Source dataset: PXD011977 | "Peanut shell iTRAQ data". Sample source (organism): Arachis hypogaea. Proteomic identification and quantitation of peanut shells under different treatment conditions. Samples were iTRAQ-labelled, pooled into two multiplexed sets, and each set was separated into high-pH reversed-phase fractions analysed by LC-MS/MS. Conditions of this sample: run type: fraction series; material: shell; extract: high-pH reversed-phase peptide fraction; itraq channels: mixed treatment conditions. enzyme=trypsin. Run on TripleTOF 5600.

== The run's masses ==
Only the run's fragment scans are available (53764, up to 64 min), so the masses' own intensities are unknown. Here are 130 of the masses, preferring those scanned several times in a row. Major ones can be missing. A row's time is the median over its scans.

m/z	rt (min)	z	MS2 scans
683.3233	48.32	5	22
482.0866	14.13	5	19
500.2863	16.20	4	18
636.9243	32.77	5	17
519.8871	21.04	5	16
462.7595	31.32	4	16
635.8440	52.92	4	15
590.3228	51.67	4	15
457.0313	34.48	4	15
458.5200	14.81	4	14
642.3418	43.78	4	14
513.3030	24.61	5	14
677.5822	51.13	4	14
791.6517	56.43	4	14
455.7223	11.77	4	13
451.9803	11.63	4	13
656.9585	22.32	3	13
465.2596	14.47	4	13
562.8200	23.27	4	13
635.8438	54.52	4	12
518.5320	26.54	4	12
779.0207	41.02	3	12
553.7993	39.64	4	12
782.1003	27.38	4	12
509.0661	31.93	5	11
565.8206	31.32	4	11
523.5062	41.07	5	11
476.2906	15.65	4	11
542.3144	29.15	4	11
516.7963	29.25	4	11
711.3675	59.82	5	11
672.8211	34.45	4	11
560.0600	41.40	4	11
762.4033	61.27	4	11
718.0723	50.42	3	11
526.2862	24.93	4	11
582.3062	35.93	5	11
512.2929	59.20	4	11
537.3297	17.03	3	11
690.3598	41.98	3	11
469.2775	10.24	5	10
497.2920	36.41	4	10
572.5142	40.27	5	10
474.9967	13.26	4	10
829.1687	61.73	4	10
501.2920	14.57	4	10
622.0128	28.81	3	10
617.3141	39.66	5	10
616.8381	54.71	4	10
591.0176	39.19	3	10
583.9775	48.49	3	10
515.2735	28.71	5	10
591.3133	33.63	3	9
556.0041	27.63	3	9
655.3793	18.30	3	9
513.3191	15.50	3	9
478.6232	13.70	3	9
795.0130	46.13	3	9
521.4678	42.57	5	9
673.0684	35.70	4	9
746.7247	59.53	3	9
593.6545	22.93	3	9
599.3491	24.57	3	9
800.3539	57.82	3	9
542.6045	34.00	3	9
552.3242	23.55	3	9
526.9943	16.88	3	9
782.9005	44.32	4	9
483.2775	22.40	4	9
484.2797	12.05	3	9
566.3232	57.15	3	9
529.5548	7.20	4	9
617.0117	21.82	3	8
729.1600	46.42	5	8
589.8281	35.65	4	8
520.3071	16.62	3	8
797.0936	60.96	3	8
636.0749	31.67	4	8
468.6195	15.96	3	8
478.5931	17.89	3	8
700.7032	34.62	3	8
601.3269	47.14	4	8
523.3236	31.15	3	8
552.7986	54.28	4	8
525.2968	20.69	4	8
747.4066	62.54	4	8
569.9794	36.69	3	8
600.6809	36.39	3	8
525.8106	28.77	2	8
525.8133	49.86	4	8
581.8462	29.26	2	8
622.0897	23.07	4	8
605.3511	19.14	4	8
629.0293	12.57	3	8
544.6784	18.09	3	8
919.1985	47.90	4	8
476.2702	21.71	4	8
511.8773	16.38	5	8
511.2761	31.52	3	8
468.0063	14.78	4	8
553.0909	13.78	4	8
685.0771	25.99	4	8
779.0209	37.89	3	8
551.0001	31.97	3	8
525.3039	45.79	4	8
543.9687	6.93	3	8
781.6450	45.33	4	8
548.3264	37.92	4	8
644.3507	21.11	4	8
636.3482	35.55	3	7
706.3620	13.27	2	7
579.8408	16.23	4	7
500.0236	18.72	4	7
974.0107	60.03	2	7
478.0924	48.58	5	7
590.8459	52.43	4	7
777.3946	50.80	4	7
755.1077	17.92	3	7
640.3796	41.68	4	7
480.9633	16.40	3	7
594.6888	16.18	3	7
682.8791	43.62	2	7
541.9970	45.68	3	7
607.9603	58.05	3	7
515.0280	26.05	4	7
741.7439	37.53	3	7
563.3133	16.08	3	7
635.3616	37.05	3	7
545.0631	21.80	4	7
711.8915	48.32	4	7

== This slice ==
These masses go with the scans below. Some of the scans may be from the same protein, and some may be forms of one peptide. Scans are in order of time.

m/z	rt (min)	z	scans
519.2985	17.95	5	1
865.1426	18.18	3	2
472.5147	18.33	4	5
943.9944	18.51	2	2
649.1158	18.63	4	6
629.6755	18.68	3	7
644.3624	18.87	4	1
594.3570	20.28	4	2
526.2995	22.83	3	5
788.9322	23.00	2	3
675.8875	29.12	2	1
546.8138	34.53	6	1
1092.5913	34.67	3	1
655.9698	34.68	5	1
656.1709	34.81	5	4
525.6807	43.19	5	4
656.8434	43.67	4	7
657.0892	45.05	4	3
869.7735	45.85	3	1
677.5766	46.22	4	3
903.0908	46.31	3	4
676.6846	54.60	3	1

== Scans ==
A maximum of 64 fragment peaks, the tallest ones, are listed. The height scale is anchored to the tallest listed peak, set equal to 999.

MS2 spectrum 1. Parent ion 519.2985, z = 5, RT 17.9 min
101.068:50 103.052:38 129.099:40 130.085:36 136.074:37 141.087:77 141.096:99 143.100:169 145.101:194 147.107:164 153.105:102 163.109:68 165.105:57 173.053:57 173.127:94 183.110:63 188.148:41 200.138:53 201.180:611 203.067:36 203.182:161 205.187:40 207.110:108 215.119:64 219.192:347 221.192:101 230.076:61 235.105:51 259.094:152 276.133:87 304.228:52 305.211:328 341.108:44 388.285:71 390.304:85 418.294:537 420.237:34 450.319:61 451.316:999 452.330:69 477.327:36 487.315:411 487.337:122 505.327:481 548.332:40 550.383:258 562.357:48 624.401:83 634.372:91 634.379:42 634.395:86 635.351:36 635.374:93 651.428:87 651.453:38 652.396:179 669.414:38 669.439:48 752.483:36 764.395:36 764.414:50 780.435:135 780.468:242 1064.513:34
Fragment matches: int. SD 203.067, int. SF 235.105, int. FQ 276.133, intact tag 305.211, a1 390.304, b1 418.294, y1 451.316, a2 477.327, b2-H2O 487.315, b2 505.327, int. DK(+304.21) 548.332, y2 550.383, a3 624.401, b3-H2O 634.379, y3 651.428, b3 652.396
Interpretation: (+304.21)-LSFQVSDK(+304.21)ENGGATVK(+304.21)
Conf.: very likely
Source protein: Bet v I/Major latex protein domain-containing protein (Ahy_A08g040421, A0A445BZ50)

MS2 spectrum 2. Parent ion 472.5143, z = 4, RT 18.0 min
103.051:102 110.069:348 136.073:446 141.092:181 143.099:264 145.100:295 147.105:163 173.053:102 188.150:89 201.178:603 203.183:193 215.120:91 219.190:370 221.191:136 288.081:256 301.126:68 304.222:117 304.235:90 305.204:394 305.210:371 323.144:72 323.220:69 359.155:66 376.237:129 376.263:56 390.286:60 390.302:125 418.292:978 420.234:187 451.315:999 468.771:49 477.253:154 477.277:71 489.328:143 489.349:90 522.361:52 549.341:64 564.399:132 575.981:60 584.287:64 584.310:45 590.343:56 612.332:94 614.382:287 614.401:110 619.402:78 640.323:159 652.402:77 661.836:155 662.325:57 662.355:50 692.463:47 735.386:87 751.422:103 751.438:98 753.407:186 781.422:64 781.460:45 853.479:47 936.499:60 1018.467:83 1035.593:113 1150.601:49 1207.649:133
Fragment matches: Imm-H 110.069, Imm-Y 136.073, int. DGD 288.081, int. GQH 323.144, a1 390.302, b1 418.292, y1 451.315, y5^2 468.771, y2 614.382, a3 652.402, y9^2 661.836, y3 751.438, y6 1035.593, y7 1150.601, y8 1207.649
Interpretation: (+304.21)-LFDGDVGQHYK(+304.21)
Conf.: near certain
Source protein: a variant or close relative of Bet v I/Major latex protein domain-containing protein (Ahy_A08g040421, A0A445BZ50)

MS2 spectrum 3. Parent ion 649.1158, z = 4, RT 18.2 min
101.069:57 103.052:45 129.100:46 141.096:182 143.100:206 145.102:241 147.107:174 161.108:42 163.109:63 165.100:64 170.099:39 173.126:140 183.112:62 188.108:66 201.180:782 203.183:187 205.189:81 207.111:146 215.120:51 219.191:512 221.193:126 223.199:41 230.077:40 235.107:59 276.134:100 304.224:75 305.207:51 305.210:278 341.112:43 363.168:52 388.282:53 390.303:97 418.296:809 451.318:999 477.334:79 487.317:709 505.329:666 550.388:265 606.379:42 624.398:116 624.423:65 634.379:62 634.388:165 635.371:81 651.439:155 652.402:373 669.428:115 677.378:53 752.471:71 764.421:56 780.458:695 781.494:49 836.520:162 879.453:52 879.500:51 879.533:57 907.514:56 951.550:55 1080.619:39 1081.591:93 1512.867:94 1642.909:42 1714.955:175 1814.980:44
Against scan 1, this peptide measures about 0.98 Da heavier. The peaks in common include scan 1's b1, b2, b3, y1, y2 and y3.
Fragment matches: int. N(+0.98)GG 230.077, int. SF 235.107, int. FQ 276.134, int. SFQ 363.168, a1 390.303, b1 418.296, y1 451.318, a2 477.334, b2-H2O 487.317, b2 505.329, y2 550.388, a3 624.398, b3-H2O 634.388, int. SDK(+304.21) 635.371, y3 651.439, b3 652.402, int. DK(+304.21)E 677.378, b4 780.458, y6 836.520, b5 879.533, y12^2 907.514, y7 951.550, b7 1081.591, y9 1512.867, b9 1642.909, y11 1714.955, b11 1814.980
Interpretation: (+304.21)-LSFQVSDK(+304.21)EN(+0.98)GGATVK(+304.21)
Conf.: near certain
Source protein: Bet v I/Major latex protein domain-containing protein (Ahy_A08g040421, A0A445BZ50)

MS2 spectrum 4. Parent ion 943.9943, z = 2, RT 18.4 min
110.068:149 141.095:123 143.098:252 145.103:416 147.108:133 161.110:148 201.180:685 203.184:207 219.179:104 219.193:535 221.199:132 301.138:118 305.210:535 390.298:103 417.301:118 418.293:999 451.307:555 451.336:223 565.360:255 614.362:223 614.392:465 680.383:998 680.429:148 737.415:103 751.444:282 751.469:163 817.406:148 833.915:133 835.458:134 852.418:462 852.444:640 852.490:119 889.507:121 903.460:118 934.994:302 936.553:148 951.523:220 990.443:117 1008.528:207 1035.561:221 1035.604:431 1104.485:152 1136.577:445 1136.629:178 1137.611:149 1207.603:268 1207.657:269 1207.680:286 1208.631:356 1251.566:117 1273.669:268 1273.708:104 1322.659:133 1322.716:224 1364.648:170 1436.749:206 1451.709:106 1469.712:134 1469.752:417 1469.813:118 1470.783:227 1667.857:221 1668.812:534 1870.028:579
The same neutral mass as scan 2, at another charge and at about the same time. The peaks in common include scan 2's b1, y2, y3, y6 and y8.
Fragment matches: a1 390.298, b1 418.293, b2 565.360, y2 614.392, b3 680.383, b4 737.415, y3 751.444, b5 852.444, precursor-H2O^2 934.994, b6 951.523, b7 1008.528, y6 1035.604, b8 1136.577, y8 1207.657, b9 1273.669, y9 1322.659, y10-H2O 1451.709, y10 1469.752
Interpretation: (+304.21)-LFDGDVGQHYK(+304.21)
Conf.: near certain
Source protein: a variant or close relative of Bet v I/Major latex protein domain-containing protein (Ahy_A08g040421, A0A445BZ50)

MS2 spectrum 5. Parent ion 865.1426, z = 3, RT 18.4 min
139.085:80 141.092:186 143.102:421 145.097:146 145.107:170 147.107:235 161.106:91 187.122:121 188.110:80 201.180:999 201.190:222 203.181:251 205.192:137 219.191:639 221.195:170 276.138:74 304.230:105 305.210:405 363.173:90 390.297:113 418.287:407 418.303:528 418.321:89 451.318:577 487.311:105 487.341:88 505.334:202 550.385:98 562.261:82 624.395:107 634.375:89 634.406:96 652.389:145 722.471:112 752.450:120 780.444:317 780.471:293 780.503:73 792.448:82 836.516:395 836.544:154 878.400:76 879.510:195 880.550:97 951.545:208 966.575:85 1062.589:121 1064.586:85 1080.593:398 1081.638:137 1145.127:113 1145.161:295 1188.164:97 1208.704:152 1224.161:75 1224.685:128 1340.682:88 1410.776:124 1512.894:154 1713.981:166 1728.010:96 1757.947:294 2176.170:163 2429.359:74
The same neutral mass as scan 3, at another charge and at about the same time. The peaks in common include scan 3's b2, b3, b4, y1, y2, y6, y7 and y9.
Fragment matches: intact tag 305.210, a1 390.297, b1 418.303, y1 451.318, b2-H2O 487.311, b2 505.334, y2 550.385, a3 624.395, b3-H2O 634.375, y3-NH3 634.406, b3 652.389, y4 722.471, b4 780.444, y6 836.516, b5 879.510, y7 951.545, b6 966.575, y8-H2O 1062.589, y8 1080.593, y9 1512.894, b10 1757.947, y15 2176.170
Interpretation: (+304.21)-LSFQVSDK(+304.21)EN(+0.98)GGATVK(+304.21)
Conf.: near certain
Source protein: Bet v I/Major latex protein domain-containing protein (Ahy_A08g040421, A0A445BZ50)

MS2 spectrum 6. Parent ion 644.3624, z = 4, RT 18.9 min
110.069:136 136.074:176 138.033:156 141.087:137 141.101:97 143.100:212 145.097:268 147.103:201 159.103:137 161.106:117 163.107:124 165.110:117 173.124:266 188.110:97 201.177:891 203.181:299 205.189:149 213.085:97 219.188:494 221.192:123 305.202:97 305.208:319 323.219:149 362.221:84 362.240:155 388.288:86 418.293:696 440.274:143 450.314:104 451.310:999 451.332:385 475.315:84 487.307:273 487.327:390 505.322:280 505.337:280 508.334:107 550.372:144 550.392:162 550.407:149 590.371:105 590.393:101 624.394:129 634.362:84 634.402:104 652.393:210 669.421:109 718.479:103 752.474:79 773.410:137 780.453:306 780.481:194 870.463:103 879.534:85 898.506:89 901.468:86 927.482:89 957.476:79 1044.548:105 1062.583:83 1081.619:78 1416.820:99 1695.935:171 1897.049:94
Fragment matches: b1 418.293, y1 451.310, b2-H2O 487.327, b2 505.322, y2 550.392, a3 624.394, y3-NH3 634.402, b3 652.393, int. D(-18.01)K(+304.21)EN 773.410, b4 780.453, b5 879.534, b11^2 898.506, b15^2 1062.583, y11 1695.935
Interpretation: (+304.21)-LSFQVSD(-18.01)K(+304.21)ENGGATVK(+304.21)
Conf.: toss-up
Could also be: (+304.21)-LSFQVS(-18.01)DK(+304.21)ENGGATVK(+304.21) - long shot; (+304.21)-LSFQVSDK(+304.21)E(-18.01)NGGATVK(+304.21) - long shot; (+304.21)-LSFQVSDK(+304.21)ENGGAT(-18.01)VK(+304.21) - long shot
The site of the modification is ambiguous.
Source protein: Bet v I/Major latex protein domain-containing protein (Ahy_A08g040421, A0A445BZ50)

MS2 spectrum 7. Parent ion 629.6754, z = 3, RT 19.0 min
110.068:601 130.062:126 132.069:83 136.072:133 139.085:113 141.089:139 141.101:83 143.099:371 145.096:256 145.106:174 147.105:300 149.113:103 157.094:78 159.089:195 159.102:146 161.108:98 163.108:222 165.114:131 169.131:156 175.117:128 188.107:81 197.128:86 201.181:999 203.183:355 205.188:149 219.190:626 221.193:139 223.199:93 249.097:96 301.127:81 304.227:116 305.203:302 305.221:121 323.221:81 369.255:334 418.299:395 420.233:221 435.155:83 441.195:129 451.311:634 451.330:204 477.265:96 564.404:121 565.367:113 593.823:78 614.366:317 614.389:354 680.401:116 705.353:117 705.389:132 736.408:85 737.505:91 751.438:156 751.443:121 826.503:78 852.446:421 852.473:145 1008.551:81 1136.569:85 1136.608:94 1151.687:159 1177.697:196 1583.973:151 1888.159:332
The same neutral mass as scan 2, at another charge. The peaks in common include that scan's b1, y1, y2 and y3.
Fragment matches: b1 418.299, y1 451.311, b2 565.367, y2 614.389, b3 680.401, y3 751.438, b5 852.446, b7 1008.551, b8 1136.608
Interpretation: (+304.21)-LFDGDVGQHYK(+304.21)
Conf.: near certain
Source protein: a variant or close relative of Bet v I/Major latex protein domain-containing protein (Ahy_A08g040421, A0A445BZ50)

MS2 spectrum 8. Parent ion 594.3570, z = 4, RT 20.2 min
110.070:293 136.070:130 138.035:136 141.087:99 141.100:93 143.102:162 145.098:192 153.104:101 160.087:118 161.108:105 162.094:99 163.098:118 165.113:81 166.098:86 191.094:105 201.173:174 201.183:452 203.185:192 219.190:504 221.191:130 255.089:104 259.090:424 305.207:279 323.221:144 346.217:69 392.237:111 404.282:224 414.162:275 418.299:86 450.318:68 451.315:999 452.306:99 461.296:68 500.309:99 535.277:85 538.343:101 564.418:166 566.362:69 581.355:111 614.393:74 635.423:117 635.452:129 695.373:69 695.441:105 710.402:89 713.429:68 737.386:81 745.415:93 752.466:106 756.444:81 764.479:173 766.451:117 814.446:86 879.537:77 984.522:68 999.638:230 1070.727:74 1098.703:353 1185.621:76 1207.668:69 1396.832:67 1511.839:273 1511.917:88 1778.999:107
Fragment matches: b1 404.282, int. PSND 414.162, y1 451.315, y3 635.423, b8^2 756.444, y4 764.479, b3 999.638, b4 1098.703, b7 1396.832, b8 1511.839
Interpretation: (+304.21)-VYK(+304.21)VPSNDVEALK(+304.21)
Conf.: near certain
Source protein: Guanosine nucleotide diphosphate dissociation inhibitor (Ahy_A03g010704, A0A445DN92)

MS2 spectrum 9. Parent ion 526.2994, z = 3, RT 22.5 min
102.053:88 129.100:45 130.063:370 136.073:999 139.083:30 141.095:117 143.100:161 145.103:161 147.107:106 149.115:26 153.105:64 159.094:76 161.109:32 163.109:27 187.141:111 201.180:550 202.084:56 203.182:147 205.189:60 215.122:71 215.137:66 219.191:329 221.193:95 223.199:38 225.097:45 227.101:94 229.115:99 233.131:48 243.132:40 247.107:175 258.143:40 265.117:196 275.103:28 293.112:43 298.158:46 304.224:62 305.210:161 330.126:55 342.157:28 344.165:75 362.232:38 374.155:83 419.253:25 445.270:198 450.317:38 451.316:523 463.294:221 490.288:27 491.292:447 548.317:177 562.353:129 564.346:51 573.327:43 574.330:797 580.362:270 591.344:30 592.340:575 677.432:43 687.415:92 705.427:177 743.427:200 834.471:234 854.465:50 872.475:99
Fragment matches: Imm-Y 136.073, Imm-W 159.094, int. EY-CO 265.117, int. EY-H2O 275.103, int. EY 293.112, y1 451.316, a1 463.294, b1 491.292, y2-H2O 562.353, a2 564.346, b2-H2O 574.330, y2 580.362, b2 592.340, a3 677.432, b3-H2O 687.415, b3 705.427, y3 743.427, b4 834.471, y4-H2O 854.465, y4 872.475
Interpretation: (+304.21)-WTIEYEK(+304.21)
Conf.: likely
Could also be: (+304.21)-WTLEYEK(+304.21) - long shot
These differ only by I and L, which have the same mass.
Source protein: Bet v I/Major latex protein domain-containing protein (Ahy_A08g040421, A0A445BZ50)

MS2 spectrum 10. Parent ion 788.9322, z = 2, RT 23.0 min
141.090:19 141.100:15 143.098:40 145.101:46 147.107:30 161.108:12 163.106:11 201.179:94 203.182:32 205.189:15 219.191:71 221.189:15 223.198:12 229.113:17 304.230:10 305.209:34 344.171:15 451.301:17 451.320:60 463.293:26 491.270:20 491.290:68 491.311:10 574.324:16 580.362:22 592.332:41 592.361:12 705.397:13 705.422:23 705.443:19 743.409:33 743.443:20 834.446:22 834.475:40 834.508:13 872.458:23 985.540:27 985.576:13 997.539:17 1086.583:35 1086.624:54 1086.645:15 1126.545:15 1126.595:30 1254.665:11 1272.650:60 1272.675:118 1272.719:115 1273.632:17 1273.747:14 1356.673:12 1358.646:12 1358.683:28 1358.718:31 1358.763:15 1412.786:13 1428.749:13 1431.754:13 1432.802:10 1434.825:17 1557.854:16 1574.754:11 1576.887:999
Fragment matches: y1 451.320, a1 463.293, b1 491.290, b2-H2O 574.324, y2 580.362, b2 592.332, b3 705.422, b4 834.475, y4 872.458, y5 985.540, b5 997.539, y6 1086.583, precursor 1576.887
Interpretation: (+304.21)-WTIEYEK(+304.21)
Conf.: toss-up
Could also be: (+304.21)-WTLEYEK(+304.21) - long shot
These differ only by I and L, which have the same mass.
Source protein: Bet v I/Major latex protein domain-containing protein (Ahy_A08g040421, A0A445BZ50)

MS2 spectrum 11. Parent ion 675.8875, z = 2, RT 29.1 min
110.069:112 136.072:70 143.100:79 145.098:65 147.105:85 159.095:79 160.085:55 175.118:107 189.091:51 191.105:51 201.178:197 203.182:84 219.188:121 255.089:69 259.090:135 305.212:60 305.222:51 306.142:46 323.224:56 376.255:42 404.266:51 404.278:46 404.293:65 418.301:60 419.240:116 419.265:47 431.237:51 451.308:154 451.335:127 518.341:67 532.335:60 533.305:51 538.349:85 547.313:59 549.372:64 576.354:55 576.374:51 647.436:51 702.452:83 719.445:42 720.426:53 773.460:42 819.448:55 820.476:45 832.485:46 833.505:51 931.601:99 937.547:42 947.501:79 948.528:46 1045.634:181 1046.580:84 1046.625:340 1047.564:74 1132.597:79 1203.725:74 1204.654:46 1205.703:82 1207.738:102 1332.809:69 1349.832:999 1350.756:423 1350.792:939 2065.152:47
Fragment matches: y1 175.118, intact tag 305.212, b1 404.278, y4 431.237, b2 532.335, y7 819.448, y8 947.501
Interpretation: (+304.21)-VQQFLNAAR
Conf.: very likely
Source protein: Serine/threonine-protein kinase BSK1-like TPR repeats domain-containing protein (Ahy_A06g027528, A0A445CNZ8)

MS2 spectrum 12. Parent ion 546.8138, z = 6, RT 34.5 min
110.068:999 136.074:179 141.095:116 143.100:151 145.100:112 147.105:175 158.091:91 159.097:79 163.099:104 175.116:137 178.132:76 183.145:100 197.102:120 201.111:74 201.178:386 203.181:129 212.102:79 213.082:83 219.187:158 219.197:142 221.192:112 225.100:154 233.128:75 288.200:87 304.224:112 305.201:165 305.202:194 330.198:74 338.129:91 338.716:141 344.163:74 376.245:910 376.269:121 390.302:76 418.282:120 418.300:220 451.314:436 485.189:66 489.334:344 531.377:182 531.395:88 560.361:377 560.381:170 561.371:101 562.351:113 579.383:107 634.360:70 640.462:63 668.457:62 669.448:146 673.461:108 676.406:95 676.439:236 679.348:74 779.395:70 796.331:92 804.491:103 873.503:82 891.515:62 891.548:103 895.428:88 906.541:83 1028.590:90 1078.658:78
Fragment matches: y3^2 338.716, b1 376.245, y1 451.314, b2 489.334, b3 560.381, y2-NH3 562.351, y2 579.383, b4 673.461, y3 676.439, b5 804.491, b6-H2O 873.503, b6 891.515, b7 1028.590
Interpretation: (+304.21)-AIAIMSHPIPNTGDSHSVQIILPQK(+304.21)
Conf.: very likely
Source protein: Guanosine nucleotide diphosphate dissociation inhibitor (Ahy_A03g010704, A0A445DN92)

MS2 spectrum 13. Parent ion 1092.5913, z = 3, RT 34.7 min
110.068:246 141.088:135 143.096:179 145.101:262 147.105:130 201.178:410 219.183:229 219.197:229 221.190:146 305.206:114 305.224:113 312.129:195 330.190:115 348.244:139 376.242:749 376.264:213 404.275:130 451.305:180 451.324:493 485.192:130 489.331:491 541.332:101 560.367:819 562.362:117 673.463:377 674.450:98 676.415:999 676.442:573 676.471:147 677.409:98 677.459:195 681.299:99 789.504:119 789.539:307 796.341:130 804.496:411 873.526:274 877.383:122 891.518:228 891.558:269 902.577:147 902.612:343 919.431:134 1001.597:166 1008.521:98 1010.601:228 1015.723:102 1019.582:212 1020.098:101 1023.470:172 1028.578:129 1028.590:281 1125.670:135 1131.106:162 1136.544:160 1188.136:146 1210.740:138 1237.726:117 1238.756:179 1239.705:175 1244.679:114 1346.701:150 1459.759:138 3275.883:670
Same neutral mass as scan 12, in a different charge state and at about the same time. Shared peaks include that scan's b2, b3, b4, b5, b6, b7, y1 and y3.
Fragment matches: Imm-H 110.068, y1 451.324, b2 489.331, b3 560.367, y2-NH3 562.362, b4 673.463, y3 676.442, y4 789.504, b5 804.496, b6-H2O 873.526, b6 891.518, y5 902.612, b17-H2O^2 1008.521, b7-H2O 1010.601, y16^2 1019.582, b7 1028.590, b19^2 1131.106, a9 1210.740, b9 1238.756, precursor 3275.883
Interpretation: (+304.21)-AIAIMSHPIPNTGDSHSVQIILPQK(+304.21)
Conf.: near certain
Source protein: Guanosine nucleotide diphosphate dissociation inhibitor (Ahy_A03g010704, A0A445DN92)

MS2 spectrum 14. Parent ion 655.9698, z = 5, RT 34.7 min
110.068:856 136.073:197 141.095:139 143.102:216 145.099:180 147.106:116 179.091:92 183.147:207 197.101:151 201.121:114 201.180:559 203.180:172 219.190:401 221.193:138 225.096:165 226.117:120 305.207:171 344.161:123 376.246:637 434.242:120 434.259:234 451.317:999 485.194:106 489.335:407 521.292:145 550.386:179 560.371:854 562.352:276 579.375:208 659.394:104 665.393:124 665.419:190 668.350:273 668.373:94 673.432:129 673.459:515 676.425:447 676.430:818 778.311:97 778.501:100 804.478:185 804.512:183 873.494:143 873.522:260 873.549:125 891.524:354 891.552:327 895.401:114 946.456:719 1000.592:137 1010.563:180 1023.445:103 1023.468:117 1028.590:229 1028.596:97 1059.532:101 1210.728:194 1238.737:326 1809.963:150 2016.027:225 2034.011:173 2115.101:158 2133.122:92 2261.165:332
Same neutral mass as scan 12, at another charge and at about the same time. Recurring here: that scan's b2, b3, b4, b6, b7, y1, y2 and y3.
Fragment matches: int. PQ 226.117, b1 376.246, y1 451.317, b2 489.335, b3 560.371, y2-NH3 562.352, y2 579.375, y3-NH3 659.394, y9^2 665.419, b4 673.459, y3 676.430, b6-H2O 873.522, b6 891.524, a7 1000.592, b7-H2O 1010.563, b7 1028.590, a9 1210.728, b9 1238.737, b15 1809.963, b17-H2O 2016.027, b17 2034.011, b18-H2O 2115.101, b18 2133.122, b19 2261.165
Interpretation: (+304.21)-AIAIMSHPIPNTGDSHSVQIILPQK(+304.21)
Conf.: near certain
Source protein: Guanosine nucleotide diphosphate dissociation inhibitor (Ahy_A03g010704, A0A445DN92)

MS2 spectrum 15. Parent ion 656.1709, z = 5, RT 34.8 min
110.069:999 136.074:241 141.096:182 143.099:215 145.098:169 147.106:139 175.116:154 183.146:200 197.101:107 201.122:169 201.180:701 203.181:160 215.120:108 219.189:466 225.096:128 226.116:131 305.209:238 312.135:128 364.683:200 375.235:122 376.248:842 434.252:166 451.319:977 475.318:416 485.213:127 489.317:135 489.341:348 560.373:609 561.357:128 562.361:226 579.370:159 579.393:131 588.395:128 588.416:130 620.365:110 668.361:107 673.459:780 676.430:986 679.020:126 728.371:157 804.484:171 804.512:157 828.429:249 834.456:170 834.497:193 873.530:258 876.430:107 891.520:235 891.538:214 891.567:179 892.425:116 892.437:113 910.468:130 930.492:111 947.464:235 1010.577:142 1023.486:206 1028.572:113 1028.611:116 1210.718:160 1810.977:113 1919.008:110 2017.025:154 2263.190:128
Fragment matches: Imm-H 110.069, int. SH-CO 197.101, int. SH 225.096, b1 376.248, y1 451.319, b2 489.341, b3 560.373, y2-NH3 562.361, y2 579.370, b4 673.459, y3 676.430, b5 804.484, b6-H2O 873.530, b6 891.520, b7-H2O 1010.577, b7 1028.572, b17-NH3 2017.025
Interpretation: (+304.21)-AIAIMSHPIPNTGDSHSVQIILPQK(+304.21) picked at isotope +1
Conf.: likely
Could also be: (+304.21)-AIAIMSHPIPN(+0.98)TGDSHSVQIILPQK(+304.21) - long shot
The extra dalton could be deamidation or an isotope peak.
Source protein: Guanosine nucleotide diphosphate dissociation inhibitor (Ahy_A03g010704, A0A445DN92)

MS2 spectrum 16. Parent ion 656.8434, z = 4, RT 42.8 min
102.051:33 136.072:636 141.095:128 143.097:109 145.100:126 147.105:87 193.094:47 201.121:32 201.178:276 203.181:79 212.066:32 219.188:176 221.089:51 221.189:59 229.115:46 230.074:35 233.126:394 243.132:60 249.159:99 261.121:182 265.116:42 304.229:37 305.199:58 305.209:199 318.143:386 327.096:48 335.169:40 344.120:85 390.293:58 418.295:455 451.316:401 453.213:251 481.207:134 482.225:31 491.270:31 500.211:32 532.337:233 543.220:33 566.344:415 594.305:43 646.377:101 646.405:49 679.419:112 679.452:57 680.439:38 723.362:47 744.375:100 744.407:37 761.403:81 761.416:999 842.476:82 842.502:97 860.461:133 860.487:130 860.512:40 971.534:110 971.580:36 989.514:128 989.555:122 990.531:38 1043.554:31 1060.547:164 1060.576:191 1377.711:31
Fragment matches: int. VE-CO 201.121, int. VE 229.115, int. PY-CO 233.126, int. IE 243.132, int. PY 261.121, intact tag 305.209, int. PYG 318.143, int. NND 344.120, b1 418.295, y1 451.316, int. PYGY 481.207, b2 532.337, y2 566.344, b3 646.377, y3 679.419, b4-NH3 744.375, b4 761.416, b5-H2O 842.476, y4 842.502, b5 860.487, y5 971.534, b6 989.514, b7 1060.547, b10 1377.711
Interpretation: (+304.21)-INNDVEAPYGYIEYLDK(+304.21)
Conf.: near certain
Source protein: Bet v I/Major latex protein domain-containing protein (Ahy_A08g040421, A0A445BZ50)

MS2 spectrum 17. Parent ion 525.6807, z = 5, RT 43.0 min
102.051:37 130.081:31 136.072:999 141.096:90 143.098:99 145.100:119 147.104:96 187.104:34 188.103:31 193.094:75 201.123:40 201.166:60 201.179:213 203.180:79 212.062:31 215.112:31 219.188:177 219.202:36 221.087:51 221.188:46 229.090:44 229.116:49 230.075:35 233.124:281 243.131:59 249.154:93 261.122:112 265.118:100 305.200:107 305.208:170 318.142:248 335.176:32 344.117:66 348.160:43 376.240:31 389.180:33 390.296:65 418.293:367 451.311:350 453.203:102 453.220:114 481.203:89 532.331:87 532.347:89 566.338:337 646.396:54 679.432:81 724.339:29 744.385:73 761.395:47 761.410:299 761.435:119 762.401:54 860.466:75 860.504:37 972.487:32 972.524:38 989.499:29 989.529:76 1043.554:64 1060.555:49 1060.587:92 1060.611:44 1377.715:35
Same neutral mass as scan 16, at another charge and at about the same time. The peaks in common include that scan's b2, b4, b6, b7, b10, y1, y2 and y3.
Fragment matches: int. PYG 318.142, int. NND 344.117, int. APYG 389.180, a1 390.296, b1 418.293, y1 451.311, b2 532.347, y2 566.338, y3 679.432, b4-NH3 744.385, b4 761.410, b5 860.466, b6-NH3 972.487, b6 989.529, b7 1060.555, b10 1377.715
Interpretation: (+304.21)-INNDVEAPYGYIEYLDK(+304.21)
Conf.: near certain
Source protein: Bet v I/Major latex protein domain-containing protein (Ahy_A08g040421, A0A445BZ50)

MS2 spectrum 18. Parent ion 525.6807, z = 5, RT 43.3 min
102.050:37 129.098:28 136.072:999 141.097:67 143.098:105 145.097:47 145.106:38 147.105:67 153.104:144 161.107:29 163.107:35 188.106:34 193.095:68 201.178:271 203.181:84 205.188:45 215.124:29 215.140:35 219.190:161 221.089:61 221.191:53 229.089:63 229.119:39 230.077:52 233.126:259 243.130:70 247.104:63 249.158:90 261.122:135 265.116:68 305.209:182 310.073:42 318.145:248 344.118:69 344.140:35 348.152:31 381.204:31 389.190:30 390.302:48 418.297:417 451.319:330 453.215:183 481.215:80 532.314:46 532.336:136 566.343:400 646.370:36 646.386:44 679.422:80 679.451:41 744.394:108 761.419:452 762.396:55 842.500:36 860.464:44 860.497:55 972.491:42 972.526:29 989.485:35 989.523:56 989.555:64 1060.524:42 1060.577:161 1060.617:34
Same precursor as scan 17 and at about the same time. The peaks in common include scan 17's b2, b4, b5, b6, b7, y1, y2 and y3.
Fragment matches: int. PYG 318.145, int. NND 344.118, a1 390.302, b1 418.297, y1 451.319, b2 532.336, y2 566.343, b3 646.386, y3 679.422, b4-NH3 744.394, b4 761.419, y4 842.500, b5 860.464, b6-NH3 972.491, b6 989.523, b7 1060.577
Interpretation: (+304.21)-INNDVEAPYGYIEYLDK(+304.21)
Conf.: near certain
Source protein: Bet v I/Major latex protein domain-containing protein (Ahy_A08g040421, A0A445BZ50)

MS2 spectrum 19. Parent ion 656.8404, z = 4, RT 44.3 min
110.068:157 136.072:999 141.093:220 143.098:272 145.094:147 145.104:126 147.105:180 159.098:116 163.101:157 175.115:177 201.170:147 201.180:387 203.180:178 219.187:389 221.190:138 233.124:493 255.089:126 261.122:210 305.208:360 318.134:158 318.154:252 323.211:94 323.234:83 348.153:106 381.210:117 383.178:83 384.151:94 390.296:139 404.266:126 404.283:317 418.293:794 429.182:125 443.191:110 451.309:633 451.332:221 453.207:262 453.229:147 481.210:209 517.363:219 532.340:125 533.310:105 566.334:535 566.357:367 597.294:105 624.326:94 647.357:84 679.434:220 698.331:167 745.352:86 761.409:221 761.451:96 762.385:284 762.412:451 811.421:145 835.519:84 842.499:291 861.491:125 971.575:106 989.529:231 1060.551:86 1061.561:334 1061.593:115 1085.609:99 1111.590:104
The same precursor as scan 16. The peaks in common include that scan's b1, b2, b4, b6, b7, y1, y3 and y4.
Fragment matches: a1 390.296, b1 418.293, y1 451.309, b2 532.340, y3 679.434, b4 761.409, y4 842.499, b6 989.529, b7 1060.551
Interpretation: (+304.21)-INNDVEAPYGYIEYLDK(+304.21)
Conf.: toss-up
Could also be: (+304.21)-INDNVEAPYGYLELYDK(+304.21) - toss-up
Another sequence also explains some of the peaks.
Source protein: Bet v I/Major latex protein domain-containing protein (Ahy_A08g040421, A0A445BZ50), if the peptide is right

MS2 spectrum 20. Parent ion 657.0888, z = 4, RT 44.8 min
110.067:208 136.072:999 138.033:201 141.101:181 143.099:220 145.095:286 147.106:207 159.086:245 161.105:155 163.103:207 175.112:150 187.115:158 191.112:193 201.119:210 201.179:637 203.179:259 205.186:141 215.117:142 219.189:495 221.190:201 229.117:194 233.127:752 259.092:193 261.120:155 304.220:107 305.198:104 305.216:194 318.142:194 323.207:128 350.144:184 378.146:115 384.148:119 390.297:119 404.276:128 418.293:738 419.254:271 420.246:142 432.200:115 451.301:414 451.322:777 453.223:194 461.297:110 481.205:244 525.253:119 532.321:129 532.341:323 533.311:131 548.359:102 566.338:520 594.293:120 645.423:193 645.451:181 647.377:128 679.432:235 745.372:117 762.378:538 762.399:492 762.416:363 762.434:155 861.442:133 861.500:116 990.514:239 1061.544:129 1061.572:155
Compared with scan 17, the neutral mass is about 0.96 Da heavier. The peaks in common include that scan's b1, b2, y1, y2 and y3.
Fragment matches: intact tag 305.216, a1 390.297, b1 418.293, y1 451.322, b2 532.341, y2 566.338, int. PYGYI 594.293, b3 647.377, y3 679.432, b4-NH3 745.372, b4 762.399, b6 990.514, b7 1061.544
Interpretation: (+304.21)-INN(+0.98)DVEAPYGYIEYLDK(+304.21)
Conf.: very likely
Could also be: (+304.21)-IN(+0.98)NDVEAPYGYIEYLDK(+304.21) - long shot
The site of the modification is ambiguous.
Source protein: Bet v I/Major latex protein domain-containing protein (Ahy_A08g040421, A0A445BZ50)

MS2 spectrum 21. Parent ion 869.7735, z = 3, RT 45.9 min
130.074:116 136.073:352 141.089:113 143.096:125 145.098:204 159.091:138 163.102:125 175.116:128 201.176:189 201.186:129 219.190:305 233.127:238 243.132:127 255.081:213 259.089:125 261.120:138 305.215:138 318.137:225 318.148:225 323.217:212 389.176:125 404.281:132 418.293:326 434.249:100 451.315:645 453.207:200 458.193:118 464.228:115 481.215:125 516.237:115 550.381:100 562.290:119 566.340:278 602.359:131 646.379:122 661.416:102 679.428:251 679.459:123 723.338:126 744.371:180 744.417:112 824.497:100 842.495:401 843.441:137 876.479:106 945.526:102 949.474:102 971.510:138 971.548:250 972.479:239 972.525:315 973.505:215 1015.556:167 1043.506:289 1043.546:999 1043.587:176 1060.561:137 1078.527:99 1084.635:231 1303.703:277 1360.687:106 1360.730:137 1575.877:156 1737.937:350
Fragment matches: nothing assigned
Interpretation: no reliable match

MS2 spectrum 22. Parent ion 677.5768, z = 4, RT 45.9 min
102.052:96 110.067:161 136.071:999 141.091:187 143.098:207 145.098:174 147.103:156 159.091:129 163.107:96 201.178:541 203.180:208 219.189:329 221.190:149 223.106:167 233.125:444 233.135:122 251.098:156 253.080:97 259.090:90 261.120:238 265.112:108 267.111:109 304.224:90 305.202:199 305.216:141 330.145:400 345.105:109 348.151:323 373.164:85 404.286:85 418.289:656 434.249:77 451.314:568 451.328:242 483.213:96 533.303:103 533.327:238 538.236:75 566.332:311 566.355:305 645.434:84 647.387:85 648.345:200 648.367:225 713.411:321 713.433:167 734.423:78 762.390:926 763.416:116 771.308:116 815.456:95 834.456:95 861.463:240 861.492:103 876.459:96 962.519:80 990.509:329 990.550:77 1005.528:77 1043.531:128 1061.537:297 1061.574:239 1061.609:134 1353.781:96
Fragment matches: int. PYS-H2O 330.145, int. N(+0.98)DN 345.105, int. PYS 348.151, b1 418.289, y1 451.314, b2 533.327, y2 566.355, b3 648.345, y3 713.411, b4 762.390, b5 861.463, b6 990.509, y5 1005.528, b7-H2O 1043.531, b7 1061.537
Interpretation: (+304.21)-IN(+0.98)DNVEAPYSYMEYFDK(+304.21)
Conf.: near certain
Source protein: a variant or close relative of Bet v I/Major latex protein domain-containing protein (Ahy_A08g040421, A0A445BZ50)

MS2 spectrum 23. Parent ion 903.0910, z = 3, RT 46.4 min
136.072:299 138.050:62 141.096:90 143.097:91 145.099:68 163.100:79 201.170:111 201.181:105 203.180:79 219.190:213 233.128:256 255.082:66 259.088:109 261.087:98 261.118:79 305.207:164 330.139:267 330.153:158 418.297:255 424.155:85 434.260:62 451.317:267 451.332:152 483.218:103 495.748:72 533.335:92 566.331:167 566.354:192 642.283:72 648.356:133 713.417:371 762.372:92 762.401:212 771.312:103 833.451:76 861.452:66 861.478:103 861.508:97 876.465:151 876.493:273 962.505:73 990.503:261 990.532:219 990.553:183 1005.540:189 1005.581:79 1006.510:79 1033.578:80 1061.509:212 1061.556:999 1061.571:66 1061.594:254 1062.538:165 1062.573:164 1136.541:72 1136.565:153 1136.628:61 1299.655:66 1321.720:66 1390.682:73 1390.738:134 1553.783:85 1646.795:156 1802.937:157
Same neutral mass as scan 22, in a different charge state and at about the same time. Shared peaks include that scan's b3, b4, b5, b6, b7, y1, y2 and y3.
Fragment matches: b1 418.297, int. YME 424.155, y1 451.317, y2 566.354, b3 648.356, y3 713.417, b4 762.401, b5 861.452, y4 876.465, b6 990.503, b7 1061.556, y6 1136.565, b10-H2O 1390.682, y10 1646.795
Interpretation: (+304.21)-IN(+0.98)DNVEAPYSYMEYFDK(+304.21)
Conf.: near certain
Source protein: a variant or close relative of Bet v I/Major latex protein domain-containing protein (Ahy_A08g040421, A0A445BZ50)

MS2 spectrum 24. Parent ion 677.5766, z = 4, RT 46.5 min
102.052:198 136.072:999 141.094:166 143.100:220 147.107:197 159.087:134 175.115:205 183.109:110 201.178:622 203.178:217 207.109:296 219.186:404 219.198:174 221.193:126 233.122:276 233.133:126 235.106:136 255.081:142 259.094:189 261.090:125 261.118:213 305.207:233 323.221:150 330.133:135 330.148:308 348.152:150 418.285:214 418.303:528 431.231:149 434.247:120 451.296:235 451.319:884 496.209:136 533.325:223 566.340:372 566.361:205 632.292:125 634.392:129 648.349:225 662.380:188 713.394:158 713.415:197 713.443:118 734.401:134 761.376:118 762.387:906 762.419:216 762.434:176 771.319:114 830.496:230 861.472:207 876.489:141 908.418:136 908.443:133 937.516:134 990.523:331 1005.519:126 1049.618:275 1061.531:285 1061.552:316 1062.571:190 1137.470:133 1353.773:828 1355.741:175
The same precursor as scan 22. Recurring here: that scan's b3, b4, b5, b6, b7, y1, y3 and y5.
Fragment matches: b1 418.303, y1 451.319, b2 533.325, y2 566.340, b3 648.349, y3 713.415, a4 734.401, b4 762.387, b5 861.472, y4 876.489, b6 990.523, y5 1005.519, b7 1061.552
Interpretation: (+304.21)-IN(+0.98)DNVEAPYSYMEYFDK(+304.21)
Conf.: near certain
Source protein: a variant or close relative of Bet v I/Major latex protein domain-containing protein (Ahy_A08g040421, A0A445BZ50)

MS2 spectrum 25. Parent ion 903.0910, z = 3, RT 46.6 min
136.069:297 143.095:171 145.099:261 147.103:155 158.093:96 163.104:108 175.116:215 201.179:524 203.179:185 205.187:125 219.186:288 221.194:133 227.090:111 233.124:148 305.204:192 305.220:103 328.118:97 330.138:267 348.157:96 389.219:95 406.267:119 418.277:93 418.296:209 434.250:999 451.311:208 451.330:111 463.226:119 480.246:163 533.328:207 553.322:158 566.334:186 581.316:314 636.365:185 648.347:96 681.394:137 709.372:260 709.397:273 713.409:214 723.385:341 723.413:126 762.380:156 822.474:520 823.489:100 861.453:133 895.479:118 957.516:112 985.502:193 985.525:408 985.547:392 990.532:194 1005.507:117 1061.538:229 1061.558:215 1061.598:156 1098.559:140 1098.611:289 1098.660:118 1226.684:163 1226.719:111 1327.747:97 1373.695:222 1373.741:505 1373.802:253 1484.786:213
Same precursor as scan 23 and at about the same time. The peaks in common include scan 23's b1, b3, b5, b7, y1 and y3.
Fragment matches: b1 418.296, y1 451.311, b2 533.328, y2 566.334, b3 648.347, y3 713.409, b4 762.380, b5 861.453, y5 1005.507, b7 1061.538
Interpretation: (+304.21)-IN(+0.98)DNVEAPYSYMEYFDK(+304.21)
Conf.: very likely
Source protein: a variant or close relative of Bet v I/Major latex protein domain-containing protein (Ahy_A08g040421, A0A445BZ50)

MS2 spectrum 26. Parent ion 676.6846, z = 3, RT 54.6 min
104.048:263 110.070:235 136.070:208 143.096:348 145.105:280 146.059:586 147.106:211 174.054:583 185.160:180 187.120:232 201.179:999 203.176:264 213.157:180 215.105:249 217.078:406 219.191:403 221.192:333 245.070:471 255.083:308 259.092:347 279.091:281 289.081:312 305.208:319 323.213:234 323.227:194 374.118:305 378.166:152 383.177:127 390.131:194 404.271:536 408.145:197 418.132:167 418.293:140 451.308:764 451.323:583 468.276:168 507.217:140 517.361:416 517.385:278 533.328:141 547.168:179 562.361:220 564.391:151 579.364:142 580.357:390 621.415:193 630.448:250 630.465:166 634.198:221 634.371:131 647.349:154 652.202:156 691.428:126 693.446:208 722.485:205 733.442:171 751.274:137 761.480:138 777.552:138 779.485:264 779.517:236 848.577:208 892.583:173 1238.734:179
Fragment matches: b2 289.081, a3 390.131, b3 418.132, y1 451.323, b4 547.168, y2 564.391, y3 621.415, y4 722.485, y5-H2O 761.480, y5 779.485, y6 892.583
Interpretation: (+42.01)-MDEEYDVIVLGTGLK(+304.21)
Conf.: very likely
Source protein: Guanosine nucleotide diphosphate dissociation inhibitor (Ahy_A03g010704, A0A445DN92)

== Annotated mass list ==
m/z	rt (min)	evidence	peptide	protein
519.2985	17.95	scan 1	(+304.21)-LSFQVSDK(+304.21)ENGGATVK(+304.21)	Bet v I/Major latex protein domain-containing protein (A0A445BZ50)
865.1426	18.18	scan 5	(+304.21)-LSFQVSDK(+304.21)EN(+0.98)GGATVK(+304.21)	Bet v I/Major latex protein domain-containing protein (A0A445BZ50)
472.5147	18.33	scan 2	(+304.21)-LFDGDVGQHYK(+304.21)	a variant or close relative of Bet v I/Major latex protein domain-containing protein (A0A445BZ50)
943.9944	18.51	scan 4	(+304.21)-LFDGDVGQHYK(+304.21)	a variant or close relative of Bet v I/Major latex protein domain-containing protein (A0A445BZ50)
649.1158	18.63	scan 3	(+304.21)-LSFQVSDK(+304.21)EN(+0.98)GGATVK(+304.21)	Bet v I/Major latex protein domain-containing protein (A0A445BZ50)
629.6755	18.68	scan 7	(+304.21)-LFDGDVGQHYK(+304.21)	a variant or close relative of Bet v I/Major latex protein domain-containing protein (A0A445BZ50)
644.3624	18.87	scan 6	(+304.21)-LSFQVSD(-18.01)K(+304.21)ENGGATVK(+304.21) (site uncertain)	Bet v I/Major latex protein domain-containing protein (A0A445BZ50)
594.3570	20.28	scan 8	(+304.21)-VYK(+304.21)VPSNDVEALK(+304.21)	Guanosine nucleotide diphosphate dissociation inhibitor (A0A445DN92)
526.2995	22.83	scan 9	(+304.21)-WTIEYEK(+304.21) (I or L uncertain)	Bet v I/Major latex protein domain-containing protein (A0A445BZ50)
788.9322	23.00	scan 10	(+304.21)-WTIEYEK(+304.21) (I or L uncertain)	Bet v I/Major latex protein domain-containing protein (A0A445BZ50)
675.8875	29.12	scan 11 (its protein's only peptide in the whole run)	(+304.21)-VQQFLNAAR	Serine/threonine-protein kinase BSK1-like TPR repeats domain-containing protein (A0A445CNZ8) (rests on one peptide)
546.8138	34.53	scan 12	(+304.21)-AIAIMSHPIPNTGDSHSVQIILPQK(+304.21)	Guanosine nucleotide diphosphate dissociation inhibitor (A0A445DN92)
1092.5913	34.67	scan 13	(+304.21)-AIAIMSHPIPNTGDSHSVQIILPQK(+304.21)	Guanosine nucleotide diphosphate dissociation inhibitor (A0A445DN92)
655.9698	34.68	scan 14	(+304.21)-AIAIMSHPIPNTGDSHSVQIILPQK(+304.21)	Guanosine nucleotide diphosphate dissociation inhibitor (A0A445DN92)
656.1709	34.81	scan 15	(+304.21)-AIAIMSHPIPNTGDSHSVQIILPQK(+304.21) picked at isotope +1 (uncertain)	Guanosine nucleotide diphosphate dissociation inhibitor (A0A445DN92)
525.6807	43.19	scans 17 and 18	(+304.21)-INNDVEAPYGYIEYLDK(+304.21)	Bet v I/Major latex protein domain-containing protein (A0A445BZ50)
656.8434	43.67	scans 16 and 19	(+304.21)-INNDVEAPYGYIEYLDK(+304.21)	Bet v I/Major latex protein domain-containing protein (A0A445BZ50)
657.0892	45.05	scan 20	(+304.21)-INN(+0.98)DVEAPYGYIEYLDK(+304.21) (site uncertain)	Bet v I/Major latex protein domain-containing protein (A0A445BZ50)
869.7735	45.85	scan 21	unlabelled	-
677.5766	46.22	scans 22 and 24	(+304.21)-IN(+0.98)DNVEAPYSYMEYFDK(+304.21)	a variant or close relative of Bet v I/Major latex protein domain-containing protein (A0A445BZ50)
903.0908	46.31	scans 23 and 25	(+304.21)-IN(+0.98)DNVEAPYSYMEYFDK(+304.21)	a variant or close relative of Bet v I/Major latex protein domain-containing protein (A0A445BZ50)
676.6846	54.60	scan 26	(+42.01)-MDEEYDVIVLGTGLK(+304.21)	Guanosine nucleotide diphosphate dissociation inhibitor (A0A445DN92)

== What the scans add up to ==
- Scans 1, 2, 3, 4, 5, 6, 7, 9, 10, 16, 17, 18, 20, 22, 23, 24 and 25: 5 peptides of Bet v I/Major latex protein domain-containing protein (Ahy_A08g040421, A0A445BZ50) or of its close relatives. Scan 19 may belong here too.
- Scans 8, 12, 13, 14, 15 and 26: 3 peptides of Guanosine nucleotide diphosphate dissociation inhibitor (Ahy_A03g010704, A0A445DN92). These scans cover residues 1-15, 128-140 and 314-338 of its 463 residues.